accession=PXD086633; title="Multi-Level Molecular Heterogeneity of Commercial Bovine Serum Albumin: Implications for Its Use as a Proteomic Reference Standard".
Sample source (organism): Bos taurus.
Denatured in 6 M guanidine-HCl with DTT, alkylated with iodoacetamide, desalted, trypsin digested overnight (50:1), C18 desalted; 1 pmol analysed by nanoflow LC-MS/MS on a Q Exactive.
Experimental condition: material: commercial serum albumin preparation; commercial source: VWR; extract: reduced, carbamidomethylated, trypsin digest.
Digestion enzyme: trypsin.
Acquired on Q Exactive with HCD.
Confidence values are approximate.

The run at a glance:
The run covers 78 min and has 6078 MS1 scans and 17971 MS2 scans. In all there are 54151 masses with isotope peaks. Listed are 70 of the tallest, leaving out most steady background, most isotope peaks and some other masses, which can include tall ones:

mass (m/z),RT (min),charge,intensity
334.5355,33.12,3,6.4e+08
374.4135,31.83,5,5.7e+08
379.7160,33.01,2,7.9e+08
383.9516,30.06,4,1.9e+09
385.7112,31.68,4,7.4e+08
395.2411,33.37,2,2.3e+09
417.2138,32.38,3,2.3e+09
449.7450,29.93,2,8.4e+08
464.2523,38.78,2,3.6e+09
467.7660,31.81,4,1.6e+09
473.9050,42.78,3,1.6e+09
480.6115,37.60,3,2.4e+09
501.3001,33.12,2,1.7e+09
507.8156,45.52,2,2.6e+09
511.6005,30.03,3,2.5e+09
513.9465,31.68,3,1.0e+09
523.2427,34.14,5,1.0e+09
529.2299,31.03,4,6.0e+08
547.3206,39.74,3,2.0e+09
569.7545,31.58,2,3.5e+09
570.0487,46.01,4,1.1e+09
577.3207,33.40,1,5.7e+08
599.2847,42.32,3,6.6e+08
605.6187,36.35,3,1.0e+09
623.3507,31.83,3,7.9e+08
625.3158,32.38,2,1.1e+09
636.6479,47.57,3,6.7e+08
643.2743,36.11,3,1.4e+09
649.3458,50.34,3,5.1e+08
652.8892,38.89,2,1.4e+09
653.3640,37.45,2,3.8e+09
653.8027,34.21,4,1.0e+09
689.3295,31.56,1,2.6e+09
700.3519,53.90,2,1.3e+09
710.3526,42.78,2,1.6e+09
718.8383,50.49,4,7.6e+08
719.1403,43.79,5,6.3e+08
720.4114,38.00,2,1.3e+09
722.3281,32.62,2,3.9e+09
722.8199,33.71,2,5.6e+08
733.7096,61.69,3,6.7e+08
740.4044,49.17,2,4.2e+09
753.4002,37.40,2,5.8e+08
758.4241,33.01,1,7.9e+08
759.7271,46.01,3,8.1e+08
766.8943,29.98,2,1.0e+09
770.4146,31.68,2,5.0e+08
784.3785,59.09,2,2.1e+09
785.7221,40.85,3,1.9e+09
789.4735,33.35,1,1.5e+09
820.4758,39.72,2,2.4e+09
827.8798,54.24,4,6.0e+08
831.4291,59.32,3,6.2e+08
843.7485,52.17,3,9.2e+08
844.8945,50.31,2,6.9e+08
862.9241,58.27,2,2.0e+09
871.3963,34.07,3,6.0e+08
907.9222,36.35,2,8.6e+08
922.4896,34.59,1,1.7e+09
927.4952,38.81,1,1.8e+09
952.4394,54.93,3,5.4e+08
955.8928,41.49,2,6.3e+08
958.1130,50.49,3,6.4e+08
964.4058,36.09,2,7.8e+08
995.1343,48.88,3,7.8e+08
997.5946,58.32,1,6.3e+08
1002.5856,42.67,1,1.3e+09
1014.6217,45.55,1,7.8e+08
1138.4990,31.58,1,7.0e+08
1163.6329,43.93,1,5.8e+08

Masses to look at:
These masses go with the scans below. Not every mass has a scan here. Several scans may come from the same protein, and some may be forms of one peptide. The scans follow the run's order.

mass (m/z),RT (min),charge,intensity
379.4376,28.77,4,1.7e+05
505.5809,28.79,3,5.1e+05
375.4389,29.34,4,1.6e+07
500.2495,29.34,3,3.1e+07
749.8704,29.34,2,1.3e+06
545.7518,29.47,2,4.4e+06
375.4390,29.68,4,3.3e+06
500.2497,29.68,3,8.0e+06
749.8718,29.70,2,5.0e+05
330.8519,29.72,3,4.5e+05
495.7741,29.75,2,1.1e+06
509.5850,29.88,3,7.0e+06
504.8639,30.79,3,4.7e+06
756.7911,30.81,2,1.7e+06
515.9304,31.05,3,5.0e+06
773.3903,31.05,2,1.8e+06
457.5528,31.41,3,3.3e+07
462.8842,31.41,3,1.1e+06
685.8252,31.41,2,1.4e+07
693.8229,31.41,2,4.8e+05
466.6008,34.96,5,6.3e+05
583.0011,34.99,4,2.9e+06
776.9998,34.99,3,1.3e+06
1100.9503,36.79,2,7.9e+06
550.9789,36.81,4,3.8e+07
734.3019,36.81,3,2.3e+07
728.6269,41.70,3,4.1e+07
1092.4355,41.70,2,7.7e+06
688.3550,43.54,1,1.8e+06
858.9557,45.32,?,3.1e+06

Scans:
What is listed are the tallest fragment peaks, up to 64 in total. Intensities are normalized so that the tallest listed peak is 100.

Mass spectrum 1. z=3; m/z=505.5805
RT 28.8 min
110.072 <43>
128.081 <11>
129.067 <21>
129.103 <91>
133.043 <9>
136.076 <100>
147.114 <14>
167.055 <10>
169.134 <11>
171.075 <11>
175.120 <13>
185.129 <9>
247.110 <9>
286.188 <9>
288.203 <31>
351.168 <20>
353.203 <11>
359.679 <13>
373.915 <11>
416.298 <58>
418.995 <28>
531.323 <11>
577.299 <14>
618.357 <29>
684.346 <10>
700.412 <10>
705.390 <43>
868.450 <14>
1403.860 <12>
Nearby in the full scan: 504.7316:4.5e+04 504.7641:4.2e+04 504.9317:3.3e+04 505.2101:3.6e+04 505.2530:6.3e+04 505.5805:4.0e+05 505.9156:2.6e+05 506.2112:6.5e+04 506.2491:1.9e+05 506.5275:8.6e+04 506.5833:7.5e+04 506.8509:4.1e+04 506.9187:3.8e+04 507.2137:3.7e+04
Fragment matches: y_1 147.114 | y_3 416.298 | y_4 531.323 | y_5 618.357 | y_6 705.390 | y_6^2 353.203 | y_7 868.450 | y_12^2 684.346 | y_1-18 129.103 | y_2-17 286.188 | internal AG 129.067 | immonium Y 136.076
Leading candidate: M(ox)DKAGQYSSDLRK, 0.99

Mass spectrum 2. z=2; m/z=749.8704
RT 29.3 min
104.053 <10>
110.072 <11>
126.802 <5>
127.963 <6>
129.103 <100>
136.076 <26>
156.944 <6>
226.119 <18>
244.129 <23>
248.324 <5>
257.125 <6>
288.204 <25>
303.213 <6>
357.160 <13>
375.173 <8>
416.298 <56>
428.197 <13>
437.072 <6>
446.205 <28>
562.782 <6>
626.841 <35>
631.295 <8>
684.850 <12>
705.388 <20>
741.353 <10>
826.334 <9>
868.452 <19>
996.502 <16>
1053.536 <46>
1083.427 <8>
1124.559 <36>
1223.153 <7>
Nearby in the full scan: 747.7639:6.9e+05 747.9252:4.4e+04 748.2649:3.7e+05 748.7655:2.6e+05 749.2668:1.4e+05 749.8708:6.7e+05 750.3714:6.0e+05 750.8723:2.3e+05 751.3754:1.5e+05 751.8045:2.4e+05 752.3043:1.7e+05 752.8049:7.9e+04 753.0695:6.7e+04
Compared with scan 1, the neutral mass is about 15.99 Da lighter. Recurring here: scan 1's y_3, y_6 and y_7.
Fragment matches: y_2 303.213 | y_3 416.298 | y_6 705.388 | y_7 868.452 | y_8 996.502 | y_9 1053.536 | y_10 1124.559 | y_10^2 562.782 | y_11^2 626.841 | b_3 375.173 | b_4 446.205 | b_6 631.295 | b_10 1083.427 | y_1-18 129.103 | b_3-18 357.160 | b_4-18 428.197 | precursor-17^2 741.353 | internal DK 244.129 | internal AGQ 257.125 | immonium M 104.053 | immonium Y 136.076
Leading candidate: MDKAGQYSSDLRK, 0.99

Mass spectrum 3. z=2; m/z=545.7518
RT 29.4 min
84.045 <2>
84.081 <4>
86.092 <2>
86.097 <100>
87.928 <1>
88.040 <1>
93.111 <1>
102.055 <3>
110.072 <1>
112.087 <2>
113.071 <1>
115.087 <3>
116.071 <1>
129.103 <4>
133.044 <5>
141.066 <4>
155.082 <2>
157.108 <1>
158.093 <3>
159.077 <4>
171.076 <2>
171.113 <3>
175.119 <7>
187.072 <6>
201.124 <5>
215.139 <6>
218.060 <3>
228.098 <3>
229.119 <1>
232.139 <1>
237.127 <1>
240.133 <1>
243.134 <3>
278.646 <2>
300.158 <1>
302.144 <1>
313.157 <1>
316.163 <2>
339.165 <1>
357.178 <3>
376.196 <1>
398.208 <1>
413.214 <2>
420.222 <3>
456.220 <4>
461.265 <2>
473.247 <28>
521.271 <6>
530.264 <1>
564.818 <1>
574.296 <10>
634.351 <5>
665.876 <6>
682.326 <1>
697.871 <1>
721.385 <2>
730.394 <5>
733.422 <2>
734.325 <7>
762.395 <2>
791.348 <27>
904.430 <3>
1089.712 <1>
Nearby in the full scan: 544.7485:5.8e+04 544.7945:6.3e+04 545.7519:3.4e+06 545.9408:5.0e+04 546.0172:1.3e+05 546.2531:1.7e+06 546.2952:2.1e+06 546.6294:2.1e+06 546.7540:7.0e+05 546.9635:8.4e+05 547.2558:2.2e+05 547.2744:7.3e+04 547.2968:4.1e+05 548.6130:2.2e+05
Fragment matches: y_1 175.119 | y_2 232.139 | y_4 376.196 | y_5 473.247 | y_5^2 237.127 | y_6 574.296 | y_7 734.325 | y_8 791.348 | y_9 904.430 | b_2 187.072 | b_3 300.158 | b_4 357.178 | y_1-18 157.108 | y_1-17 158.093 | y_3-17 302.144 | y_5-17 456.220 | y_6-18^2 278.646 | b_4-18 339.165 | a_2 159.077 | internal PG 155.082 | internal IG 171.113 | internal DI-28 201.124 | internal GC(cam) 218.060 | internal DI 229.119 | immonium L/I 86.097 | immonium D 88.040 | immonium R-17 112.087 | immonium C(cam) 133.044
Leading candidate: ADIGC(cam)TPGSGR, 0.99
Probably co-isolated: IETM(ox)REKVLTSSAR/3 at m/z 546.30, with b_2 243.134 | y_4 420.222 | y_5 521.271 | y_6 634.351 | y_7 733.422

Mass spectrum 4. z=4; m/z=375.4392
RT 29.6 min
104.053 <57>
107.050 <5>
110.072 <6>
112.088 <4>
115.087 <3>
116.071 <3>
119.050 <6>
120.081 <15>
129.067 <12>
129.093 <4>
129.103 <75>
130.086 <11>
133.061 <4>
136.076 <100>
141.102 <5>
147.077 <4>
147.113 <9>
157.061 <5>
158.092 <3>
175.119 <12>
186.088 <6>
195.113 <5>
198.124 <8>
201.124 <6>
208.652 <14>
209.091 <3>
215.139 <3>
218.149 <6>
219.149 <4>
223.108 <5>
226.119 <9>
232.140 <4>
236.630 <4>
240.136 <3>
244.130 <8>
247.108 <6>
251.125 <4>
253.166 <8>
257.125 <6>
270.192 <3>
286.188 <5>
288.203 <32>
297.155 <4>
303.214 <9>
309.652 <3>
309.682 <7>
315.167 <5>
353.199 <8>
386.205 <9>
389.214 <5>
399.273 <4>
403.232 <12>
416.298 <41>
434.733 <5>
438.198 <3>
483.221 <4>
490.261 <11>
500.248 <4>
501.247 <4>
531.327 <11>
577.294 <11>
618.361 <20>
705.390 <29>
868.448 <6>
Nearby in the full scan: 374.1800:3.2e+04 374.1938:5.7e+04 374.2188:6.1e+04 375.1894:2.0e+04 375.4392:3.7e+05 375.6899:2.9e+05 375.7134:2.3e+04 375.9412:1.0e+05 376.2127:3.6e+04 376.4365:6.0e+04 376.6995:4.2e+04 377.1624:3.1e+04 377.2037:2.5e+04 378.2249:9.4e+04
The same neutral mass as scan 2, at another charge and at about the same time. Shared peaks include that scan's y_2, y_3, y_6 and y_7.
Fragment matches: y_1 147.113 | y_2 303.214 | y_3 416.298 | y_3^2 208.652 | y_4 531.327 | y_5 618.361 | y_5^2 309.682 | y_6 705.390 | y_6^2 353.199 | y_7 868.448 | y_7^2 434.733 | y_1-18 129.103 | y_1-17 130.086 | y_2-17 286.188 | y_3-17 399.273 | precursor^3 500.248 | internal AG 129.067 | internal GQ-28 158.092 | internal GQ 186.088 | internal DK 244.130 | internal AGQ 257.125 | internal LR 270.192 | internal DKA 315.167 | immonium M 104.053 | immonium R-17 112.088 | immonium Y 136.076
Leading candidate: MDKAGQYSSDLRK, 0.99

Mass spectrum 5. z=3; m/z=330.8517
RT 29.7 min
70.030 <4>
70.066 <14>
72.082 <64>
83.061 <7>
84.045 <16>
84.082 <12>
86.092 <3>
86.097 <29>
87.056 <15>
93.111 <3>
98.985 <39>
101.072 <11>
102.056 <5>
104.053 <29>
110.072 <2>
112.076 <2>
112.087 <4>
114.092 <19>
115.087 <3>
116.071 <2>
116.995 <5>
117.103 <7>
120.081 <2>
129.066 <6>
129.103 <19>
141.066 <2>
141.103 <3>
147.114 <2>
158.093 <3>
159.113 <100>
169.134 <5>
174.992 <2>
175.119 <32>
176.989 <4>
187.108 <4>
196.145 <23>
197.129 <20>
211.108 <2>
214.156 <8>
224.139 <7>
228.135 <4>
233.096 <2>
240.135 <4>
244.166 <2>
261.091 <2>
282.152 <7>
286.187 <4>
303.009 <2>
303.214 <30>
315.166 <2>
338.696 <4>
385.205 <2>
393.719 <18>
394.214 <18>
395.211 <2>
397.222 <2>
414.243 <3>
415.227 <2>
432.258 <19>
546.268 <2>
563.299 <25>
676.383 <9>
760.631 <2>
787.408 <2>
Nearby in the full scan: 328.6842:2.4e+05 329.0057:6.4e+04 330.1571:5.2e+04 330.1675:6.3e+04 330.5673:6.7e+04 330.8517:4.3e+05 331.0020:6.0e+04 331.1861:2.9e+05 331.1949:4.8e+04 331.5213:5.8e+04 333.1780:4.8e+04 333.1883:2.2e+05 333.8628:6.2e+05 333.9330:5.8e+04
Fragment matches: y_1 175.119 | y_2 303.214 | y_3 432.258 | y_4 563.299 | y_4^2 282.152 | y_5 676.383 | y_5^2 338.696 | b_2 187.108 | b_3 315.166 | y_1-17 158.093 | y_2-17 286.187 | y_3-18 414.243 | y_3-17 415.227 | y_4-17 546.268 | y_6-17 787.408 | y_6-18^2 393.719 | y_6-17^2 394.214 | a_2 159.113 | internal VQ 228.135 | internal ME-28 233.096 | internal ME 261.091 | immonium V 72.082 | immonium E-18 84.045 | immonium K-17 84.082 | immonium L/I 86.097 | immonium Q 101.072 | immonium E 102.056 | immonium M 104.053 | immonium R-17 112.087
Leading candidate: SVQLMEKR, 0.99

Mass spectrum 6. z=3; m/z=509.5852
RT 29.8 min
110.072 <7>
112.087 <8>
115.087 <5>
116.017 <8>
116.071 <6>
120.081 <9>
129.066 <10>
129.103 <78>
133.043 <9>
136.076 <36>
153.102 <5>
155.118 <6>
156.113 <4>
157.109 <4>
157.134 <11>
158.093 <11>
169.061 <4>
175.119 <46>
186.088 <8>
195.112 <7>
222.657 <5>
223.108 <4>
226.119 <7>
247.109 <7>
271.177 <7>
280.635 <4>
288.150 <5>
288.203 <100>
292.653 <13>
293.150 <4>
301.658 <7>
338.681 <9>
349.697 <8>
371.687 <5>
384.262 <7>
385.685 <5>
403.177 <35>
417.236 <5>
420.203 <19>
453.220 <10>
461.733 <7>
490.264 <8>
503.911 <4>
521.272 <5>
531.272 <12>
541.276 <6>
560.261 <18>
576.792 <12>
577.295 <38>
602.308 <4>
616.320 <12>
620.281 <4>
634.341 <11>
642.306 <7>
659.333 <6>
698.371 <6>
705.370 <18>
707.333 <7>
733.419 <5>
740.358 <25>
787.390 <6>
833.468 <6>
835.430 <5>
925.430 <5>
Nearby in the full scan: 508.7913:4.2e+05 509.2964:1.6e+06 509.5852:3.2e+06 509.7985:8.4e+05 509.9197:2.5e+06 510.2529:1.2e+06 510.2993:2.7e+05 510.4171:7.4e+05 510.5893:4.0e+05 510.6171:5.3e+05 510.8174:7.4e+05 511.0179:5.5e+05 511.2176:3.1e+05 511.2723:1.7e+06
Fragment matches: y_1 175.119 | y_2 288.203 | y_4 490.264 | y_5 577.295 | y_6 740.358 | y_8 925.430 | b_2 288.150 | b_3 403.177 | b_4 531.272 | b_5 602.308 | b_5^2 301.658 | b_6 659.333 | b_7 787.390 | b_11^2 620.281 | y_1-18 157.109 | y_1-17 158.093 | y_2-17 271.177 | y_5-17^2 280.635 | b_5-18^2 292.653 | b_6-17 642.306 | b_7-17^2 385.685 | precursor-17^3 503.911 | internal AG 129.066 | internal GQ 186.088 | immonium R-17 112.087 | immonium Y 136.076
Leading candidate: RMDKAGQYSSDLR, 0.99

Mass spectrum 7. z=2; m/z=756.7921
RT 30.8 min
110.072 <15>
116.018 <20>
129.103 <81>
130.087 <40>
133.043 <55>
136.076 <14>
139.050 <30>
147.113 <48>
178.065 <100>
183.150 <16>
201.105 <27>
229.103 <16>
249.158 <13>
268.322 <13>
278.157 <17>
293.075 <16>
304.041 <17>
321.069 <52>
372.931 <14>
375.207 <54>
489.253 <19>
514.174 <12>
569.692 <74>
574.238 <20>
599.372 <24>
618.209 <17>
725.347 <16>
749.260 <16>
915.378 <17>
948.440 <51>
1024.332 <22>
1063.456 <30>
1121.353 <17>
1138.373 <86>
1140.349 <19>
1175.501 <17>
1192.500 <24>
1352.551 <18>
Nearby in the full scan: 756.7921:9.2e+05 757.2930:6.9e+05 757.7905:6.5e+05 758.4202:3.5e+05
Fragment matches: y_1 147.113 | y_2 278.157 | y_3 375.207 | y_4 489.253 | y_8 948.440 | y_9 1063.456 | y_10 1192.500 | y_11 1352.551 | b_2 321.069 | b_8 1024.332 | b_9 1138.373 | b_9^2 569.692 | b_10^2 618.209 | y_1-18 129.103 | y_1-17 130.087 | y_10-17 1175.501 | b_9-17 1121.353 | a_1 133.043 | a_2 293.075 | internal PM-28 201.105 | internal PM 229.103
Leading candidate: C(cam)C(cam)EDGMRDNPMK, 0.99

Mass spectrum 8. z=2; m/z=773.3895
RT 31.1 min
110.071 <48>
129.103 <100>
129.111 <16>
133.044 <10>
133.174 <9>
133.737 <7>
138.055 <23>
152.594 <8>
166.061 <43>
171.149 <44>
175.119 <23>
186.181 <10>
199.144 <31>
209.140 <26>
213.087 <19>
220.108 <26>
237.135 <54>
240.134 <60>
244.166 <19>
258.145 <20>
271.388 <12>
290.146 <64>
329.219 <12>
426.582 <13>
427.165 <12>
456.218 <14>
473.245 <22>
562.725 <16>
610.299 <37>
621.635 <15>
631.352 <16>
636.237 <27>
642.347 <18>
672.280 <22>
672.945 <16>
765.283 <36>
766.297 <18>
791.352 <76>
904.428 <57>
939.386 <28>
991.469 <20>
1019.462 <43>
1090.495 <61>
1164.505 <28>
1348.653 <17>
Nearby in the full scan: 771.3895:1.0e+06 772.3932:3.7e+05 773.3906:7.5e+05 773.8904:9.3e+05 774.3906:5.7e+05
Relative to scan 3, the neutral mass is about 455.28 Da heavier. The peaks in common include scan 3's y_1, y_5, y_8 and y_9. Moved by the same mass: scan 3's b_2 to 642.347 (b_6 here).
Fragment matches: y_1 175.119 | y_5 473.245 | y_8 791.352 | y_9 904.428 | y_10 1019.462 | y_11 1090.495 | b_2 199.144 | b_6 642.347 | y_5-17 456.218 | a_2 171.149 | immonium C(cam) 133.044
Leading candidate: VVEKADIGC(cam)TPGSGR, 0.99

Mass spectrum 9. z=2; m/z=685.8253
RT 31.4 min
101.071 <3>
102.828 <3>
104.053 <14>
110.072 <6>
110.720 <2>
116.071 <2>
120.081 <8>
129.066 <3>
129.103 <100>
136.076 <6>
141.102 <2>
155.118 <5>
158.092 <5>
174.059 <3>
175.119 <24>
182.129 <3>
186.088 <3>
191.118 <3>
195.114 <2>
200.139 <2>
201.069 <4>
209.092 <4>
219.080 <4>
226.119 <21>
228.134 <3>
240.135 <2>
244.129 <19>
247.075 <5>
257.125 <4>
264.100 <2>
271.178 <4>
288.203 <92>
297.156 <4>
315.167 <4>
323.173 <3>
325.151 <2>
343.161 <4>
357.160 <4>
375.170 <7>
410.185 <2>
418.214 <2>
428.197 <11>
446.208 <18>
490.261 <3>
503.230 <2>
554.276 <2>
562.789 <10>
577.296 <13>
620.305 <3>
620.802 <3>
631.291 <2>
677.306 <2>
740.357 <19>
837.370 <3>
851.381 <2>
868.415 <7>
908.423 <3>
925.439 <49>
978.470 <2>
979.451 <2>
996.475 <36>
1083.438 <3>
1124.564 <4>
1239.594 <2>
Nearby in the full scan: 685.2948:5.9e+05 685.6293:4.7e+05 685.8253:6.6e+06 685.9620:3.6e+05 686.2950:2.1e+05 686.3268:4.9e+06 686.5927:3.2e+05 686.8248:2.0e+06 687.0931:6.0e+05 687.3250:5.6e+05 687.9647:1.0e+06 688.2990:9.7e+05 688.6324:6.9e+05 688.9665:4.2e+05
Compared with scan 2, this peptide measures about 128.09 Da lighter. Recurring here: scan 2's b_3, b_4, b_6 and b_10. Shifted by that mass: that scan's y_2 to 175.119 (y_1 here), y_3 to 288.203 (y_2 here), y_6 to 577.296 (y_5 here), y_7 to 740.357 (y_6 here), y_8 to 868.415 (y_7 here).
Fragment matches: y_1 175.119 | y_2 288.203 | y_4 490.261 | y_5 577.296 | y_6 740.357 | y_7 868.415 | y_8 925.439 | y_9 996.475 | y_10 1124.564 | y_10^2 562.789 | y_11 1239.594 | y_11^2 620.305 | b_2 247.075 | b_3 375.170 | b_4 446.208 | b_5 503.230 | b_6 631.291 | b_10 1083.438 | y_1-17 158.092 | y_2-17 271.178 | y_7-17 851.381 | y_8-17 908.423 | y_9-18 978.470 | y_9-17 979.451 | y_10-17^2 554.276 | b_3-18 357.160 | b_4-18 428.197 | a_2 219.080 | a_4 418.214 | precursor-17^2 677.306 | internal AG 129.066 | internal GQ 186.088 | internal KA 200.139 | internal DK 244.129 | internal AGQ 257.125 | internal DKA 315.167 | immonium Q 101.071 | immonium M 104.053 | immonium Y 136.076 | y_11^2 isotope 620.802
Leading candidate: MDKAGQYSSDLR, 0.99

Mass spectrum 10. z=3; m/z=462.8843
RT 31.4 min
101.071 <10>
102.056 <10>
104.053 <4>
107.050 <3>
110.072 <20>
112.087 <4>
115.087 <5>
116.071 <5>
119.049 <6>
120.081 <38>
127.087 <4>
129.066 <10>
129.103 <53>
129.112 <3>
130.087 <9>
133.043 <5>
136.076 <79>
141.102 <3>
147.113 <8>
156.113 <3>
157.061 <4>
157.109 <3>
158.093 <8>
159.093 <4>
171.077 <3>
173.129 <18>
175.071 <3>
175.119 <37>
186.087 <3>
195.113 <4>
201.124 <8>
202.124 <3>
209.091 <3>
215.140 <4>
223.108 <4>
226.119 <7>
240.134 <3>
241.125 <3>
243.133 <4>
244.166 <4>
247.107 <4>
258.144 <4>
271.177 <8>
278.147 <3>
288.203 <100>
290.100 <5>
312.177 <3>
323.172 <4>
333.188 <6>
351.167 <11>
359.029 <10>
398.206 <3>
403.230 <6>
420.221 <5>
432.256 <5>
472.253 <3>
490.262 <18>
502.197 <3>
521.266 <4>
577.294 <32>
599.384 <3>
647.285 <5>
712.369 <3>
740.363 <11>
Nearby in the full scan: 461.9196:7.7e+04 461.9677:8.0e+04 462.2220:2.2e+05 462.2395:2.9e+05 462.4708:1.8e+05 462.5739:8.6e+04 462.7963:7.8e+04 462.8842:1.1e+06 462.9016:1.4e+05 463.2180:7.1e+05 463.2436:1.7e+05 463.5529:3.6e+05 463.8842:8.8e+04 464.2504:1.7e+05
Against scan 9, the neutral mass is about 16.00 Da heavier. Recurring here: that scan's y_1, y_2, y_4, y_5 and y_6. Moved by the same mass: that scan's b_6 to 647.285.
Fragment matches: y_1 175.119 | y_2 288.203 | y_3 403.230 | y_4 490.262 | y_5 577.294 | y_6 740.363 | b_6 647.285 | y_1-18 157.109 | y_1-17 158.093 | y_2-17 271.177 | y_4-18 472.253 | b_4-64 398.206 | b_5-17 502.197 | internal AG 129.066 | internal SS-18 157.061 | internal SS 175.071 | internal GQ 186.087 | internal SSD 290.100 | immonium Q 101.071 | immonium M 104.053 | immonium R-17 112.087 | immonium R 129.112 | immonium Y 136.076
Leading candidate: M(ox)DKAGQYSSDLR, 0.99

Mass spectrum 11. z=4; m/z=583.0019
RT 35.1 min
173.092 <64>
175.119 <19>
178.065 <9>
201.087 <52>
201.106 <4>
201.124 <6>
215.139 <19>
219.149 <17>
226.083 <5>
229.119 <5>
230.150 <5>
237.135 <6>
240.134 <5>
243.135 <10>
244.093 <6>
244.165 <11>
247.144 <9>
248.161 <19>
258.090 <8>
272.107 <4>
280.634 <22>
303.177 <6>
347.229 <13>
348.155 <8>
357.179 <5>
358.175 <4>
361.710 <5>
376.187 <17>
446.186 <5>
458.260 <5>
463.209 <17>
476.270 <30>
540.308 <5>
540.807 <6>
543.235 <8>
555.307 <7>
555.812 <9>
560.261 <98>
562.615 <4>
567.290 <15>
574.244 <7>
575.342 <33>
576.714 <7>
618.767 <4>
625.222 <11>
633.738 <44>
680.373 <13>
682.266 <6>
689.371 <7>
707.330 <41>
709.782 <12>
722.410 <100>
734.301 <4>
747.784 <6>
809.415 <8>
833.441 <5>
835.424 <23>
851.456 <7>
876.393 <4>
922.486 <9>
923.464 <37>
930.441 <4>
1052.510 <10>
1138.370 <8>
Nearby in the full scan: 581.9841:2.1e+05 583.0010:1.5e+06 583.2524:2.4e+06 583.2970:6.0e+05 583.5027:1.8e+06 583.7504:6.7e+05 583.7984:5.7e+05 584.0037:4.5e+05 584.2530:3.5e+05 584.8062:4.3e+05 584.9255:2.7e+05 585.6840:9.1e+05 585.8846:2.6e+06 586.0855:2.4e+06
Fragment matches: y_1 175.119 | y_2 303.177 | y_3 463.209 | y_4 560.261 | y_4^2 280.634 | y_5 707.330 | y_6 835.424 | y_14^2 876.393 | y_17^3 734.301 | b_9^2 576.714 | b_10^2 633.738 | b_11^2 682.266 | b_12^2 747.784 | y_3-17 446.186 | y_4-17 543.235 | b_2-17 272.107 | b_10-17^2 625.222
Leading candidate: KC(cam)C(cam)EDGMRDNPMKFPC(cam)QR, 0.99

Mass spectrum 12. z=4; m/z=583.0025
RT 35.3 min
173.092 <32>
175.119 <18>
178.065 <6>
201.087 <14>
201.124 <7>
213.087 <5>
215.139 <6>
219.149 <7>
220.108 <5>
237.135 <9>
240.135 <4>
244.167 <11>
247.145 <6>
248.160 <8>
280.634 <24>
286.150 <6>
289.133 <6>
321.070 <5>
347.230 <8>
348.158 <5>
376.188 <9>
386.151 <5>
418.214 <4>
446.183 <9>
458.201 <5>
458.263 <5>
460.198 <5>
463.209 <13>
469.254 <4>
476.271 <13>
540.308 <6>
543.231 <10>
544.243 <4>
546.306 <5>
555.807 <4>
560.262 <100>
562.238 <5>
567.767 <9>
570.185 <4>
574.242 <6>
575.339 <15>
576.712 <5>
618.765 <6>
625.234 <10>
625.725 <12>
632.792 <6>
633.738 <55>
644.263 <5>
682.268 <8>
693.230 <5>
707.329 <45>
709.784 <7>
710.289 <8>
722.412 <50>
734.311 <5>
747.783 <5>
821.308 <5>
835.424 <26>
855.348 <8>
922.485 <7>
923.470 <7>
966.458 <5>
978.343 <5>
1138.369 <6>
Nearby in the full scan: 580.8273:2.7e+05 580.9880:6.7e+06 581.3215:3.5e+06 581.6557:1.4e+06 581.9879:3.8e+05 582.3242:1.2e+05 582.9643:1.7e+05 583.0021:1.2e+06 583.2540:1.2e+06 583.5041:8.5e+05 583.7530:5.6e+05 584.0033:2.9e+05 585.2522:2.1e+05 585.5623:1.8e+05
The same precursor as scan 11 and at about the same time. The peaks in common include scan 11's b_11^2, b_12^2, y_1, y_3, y_4, y_4^2, y_5 and y_6.
Fragment matches: y_1 175.119 | y_3 463.209 | y_4 560.262 | y_4^2 280.634 | y_5 707.329 | y_6 835.424 | y_6^2 418.214 | y_7 966.458 | b_2 289.133 | b_5 693.230 | b_9^2 576.712 | b_10^2 633.738 | b_11^2 682.268 | b_12^2 747.783 | y_2-17 286.150 | y_3-17 446.183 | y_4-17 543.231 | b_10-17^2 625.234 | internal C(cam)C(cam) 321.070 | internal PC(cam)Q 386.151 | internal DGMR 460.198
Leading candidate: KC(cam)C(cam)EDGMRDNPMKFPC(cam)QR, 0.99

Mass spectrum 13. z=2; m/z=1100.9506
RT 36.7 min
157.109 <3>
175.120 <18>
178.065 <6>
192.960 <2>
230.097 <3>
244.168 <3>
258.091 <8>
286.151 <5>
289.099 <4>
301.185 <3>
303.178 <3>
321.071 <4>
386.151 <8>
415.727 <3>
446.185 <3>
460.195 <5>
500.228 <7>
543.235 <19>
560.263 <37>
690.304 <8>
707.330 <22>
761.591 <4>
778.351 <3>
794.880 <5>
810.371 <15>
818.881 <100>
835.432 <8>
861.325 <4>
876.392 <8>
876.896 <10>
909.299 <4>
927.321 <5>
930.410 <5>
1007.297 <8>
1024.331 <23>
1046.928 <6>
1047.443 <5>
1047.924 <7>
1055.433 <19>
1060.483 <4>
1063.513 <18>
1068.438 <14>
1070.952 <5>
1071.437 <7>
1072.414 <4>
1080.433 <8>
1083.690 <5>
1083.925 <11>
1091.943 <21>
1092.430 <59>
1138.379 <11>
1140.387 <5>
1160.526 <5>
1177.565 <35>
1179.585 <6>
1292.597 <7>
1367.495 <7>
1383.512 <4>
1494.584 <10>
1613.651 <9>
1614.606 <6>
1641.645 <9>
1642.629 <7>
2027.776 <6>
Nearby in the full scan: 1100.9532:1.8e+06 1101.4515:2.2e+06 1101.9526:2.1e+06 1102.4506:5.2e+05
Compared with scan 11, this peptide measures about 128.09 Da lighter. Recurring here: that scan's y_1, y_2, y_4, y_5, y_6 and y_14^2.
Fragment matches: y_1 175.120 | y_2 303.178 | y_4 560.263 | y_5 707.330 | y_6 835.432 | y_8 1063.513 | y_9 1177.565 | y_10 1292.597 | y_13^2 818.881 | y_14^2 876.392 | b_2 321.071 | b_7 909.299 | b_8 1024.331 | b_9 1138.379 | b_12 1494.584 | b_13 1641.645 | y_1-18 157.109 | y_2-17 286.151 | y_3-17 446.185 | y_4-17 543.235 | y_5-17 690.304 | y_9-17 1160.526 | y_13-17^2 810.371 | b_8-17 1007.297 | b_14-17^2 861.325 | precursor-18^2 1091.943 | precursor-17^2 1092.430 | internal PC(cam)-28 230.097 | internal PC(cam) 258.091 | internal C(cam)Q 289.099 | internal PC(cam)Q 386.151 | y_14^2 isotope 876.896
Leading candidate: C(cam)C(cam)EDGMRDNPMKFPC(cam)QR, 0.99

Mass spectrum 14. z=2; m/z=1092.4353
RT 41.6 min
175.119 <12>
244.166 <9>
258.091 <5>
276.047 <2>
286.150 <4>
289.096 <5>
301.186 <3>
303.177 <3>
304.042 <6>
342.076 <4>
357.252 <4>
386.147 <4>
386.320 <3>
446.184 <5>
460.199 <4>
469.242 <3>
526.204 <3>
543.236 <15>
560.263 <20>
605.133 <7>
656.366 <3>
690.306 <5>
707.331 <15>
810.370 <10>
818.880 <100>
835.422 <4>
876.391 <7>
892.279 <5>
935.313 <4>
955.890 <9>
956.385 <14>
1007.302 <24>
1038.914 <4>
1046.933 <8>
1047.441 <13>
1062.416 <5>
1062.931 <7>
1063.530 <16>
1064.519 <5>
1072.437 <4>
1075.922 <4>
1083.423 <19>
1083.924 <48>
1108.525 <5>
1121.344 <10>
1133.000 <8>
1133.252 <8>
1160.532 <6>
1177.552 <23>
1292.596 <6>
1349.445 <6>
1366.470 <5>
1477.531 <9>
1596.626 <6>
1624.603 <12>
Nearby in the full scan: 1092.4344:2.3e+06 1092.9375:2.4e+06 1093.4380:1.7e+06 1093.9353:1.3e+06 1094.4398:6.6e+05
Against scan 13, this peptide measures about 17.03 Da lighter. Shared peaks include that scan's y_4, y_5, y_6, y_8, y_9, y_10, y_13^2 and y_14^2. Shifted by that mass: that scan's b_2 to 304.042, b_7 to 892.279, b_8 to 1007.302, b_9 to 1121.344, b_12 to 1477.531.
Fragment matches: y_1 175.119 | y_2 303.177 | y_4 560.263 | y_5 707.331 | y_6 835.422 | y_8 1063.530 | y_9 1177.552 | y_10 1292.596 | y_13^2 818.880 | y_14^2 876.391 | b_2 304.042 | b_5 605.133 | b_7 892.279 | b_8 1007.302 | b_9 1121.344 | b_11 1349.445 | b_12 1477.531 | b_13 1624.603 | y_2-17 286.150 | y_3-17 446.184 | y_4-17 543.236 | y_5-17 690.306 | y_9-17 1160.532 | y_13-17^2 810.370 | a_2 276.047 | precursor-18^2 1083.423 | precursor-17^2 1083.924 | internal PC(cam) 258.091 | internal C(cam)Q 289.096 | internal PC(cam)Q 386.147 | internal DGMR 460.199
Leading candidate: C(pyrocam)C(cam)EDGMRDNPMKFPC(cam)QR, 0.90

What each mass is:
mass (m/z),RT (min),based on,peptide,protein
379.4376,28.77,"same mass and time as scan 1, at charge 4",M(ox)DKAGQYSSDLRK,C3
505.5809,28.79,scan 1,M(ox)DKAGQYSSDLRK,C3
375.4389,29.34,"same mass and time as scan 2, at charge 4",MDKAGQYSSDLRK,C3
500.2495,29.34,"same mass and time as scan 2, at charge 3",MDKAGQYSSDLRK,C3
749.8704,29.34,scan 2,MDKAGQYSSDLRK,C3
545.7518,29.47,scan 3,ADIGC(cam)TPGSGR,C3
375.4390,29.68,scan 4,MDKAGQYSSDLRK,C3
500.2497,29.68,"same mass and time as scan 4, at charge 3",MDKAGQYSSDLRK,C3
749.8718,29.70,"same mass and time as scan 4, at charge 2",MDKAGQYSSDLRK,C3
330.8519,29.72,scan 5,SVQLMEKR,C3
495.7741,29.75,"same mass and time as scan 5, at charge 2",SVQLMEKR,C3
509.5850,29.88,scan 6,RMDKAGQYSSDLR,C3
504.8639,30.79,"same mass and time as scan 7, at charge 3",C(cam)C(cam)EDGMRDNPMK,C3
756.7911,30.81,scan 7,C(cam)C(cam)EDGMRDNPMK,C3
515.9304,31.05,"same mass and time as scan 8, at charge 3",VVEKADIGC(cam)TPGSGR,C3
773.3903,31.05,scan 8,VVEKADIGC(cam)TPGSGR,C3
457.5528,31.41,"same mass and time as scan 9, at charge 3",MDKAGQYSSDLR,C3
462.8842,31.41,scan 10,M(ox)DKAGQYSSDLR,C3
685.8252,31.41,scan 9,MDKAGQYSSDLR,C3
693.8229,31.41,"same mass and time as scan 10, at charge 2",M(ox)DKAGQYSSDLR,C3
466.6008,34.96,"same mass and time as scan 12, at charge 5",KC(cam)C(cam)EDGMRDNPMKFPC(cam)QR,C3
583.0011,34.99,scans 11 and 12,KC(cam)C(cam)EDGMRDNPMKFPC(cam)QR,C3
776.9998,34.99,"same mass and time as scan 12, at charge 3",KC(cam)C(cam)EDGMRDNPMKFPC(cam)QR,C3
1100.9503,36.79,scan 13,C(cam)C(cam)EDGMRDNPMKFPC(cam)QR,C3
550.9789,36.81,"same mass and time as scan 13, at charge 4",C(cam)C(cam)EDGMRDNPMKFPC(cam)QR,C3
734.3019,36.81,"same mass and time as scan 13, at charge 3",C(cam)C(cam)EDGMRDNPMKFPC(cam)QR,C3
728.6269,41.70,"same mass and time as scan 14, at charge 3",C(pyrocam)C(cam)EDGMRDNPMKFPC(cam)QR,C3
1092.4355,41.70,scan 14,C(pyrocam)C(cam)EDGMRDNPMKFPC(cam)QR,C3
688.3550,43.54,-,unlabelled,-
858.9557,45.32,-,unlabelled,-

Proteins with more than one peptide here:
- Scans 1, 2, 3, 4, 5, 6, 7, 8, 9, 10, 11, 12, 13 and 14: 9 peptides of Complement C3 (C3, Q2UVX4). These scans cover residues 617-631 and 670-707 of its 1661 residues.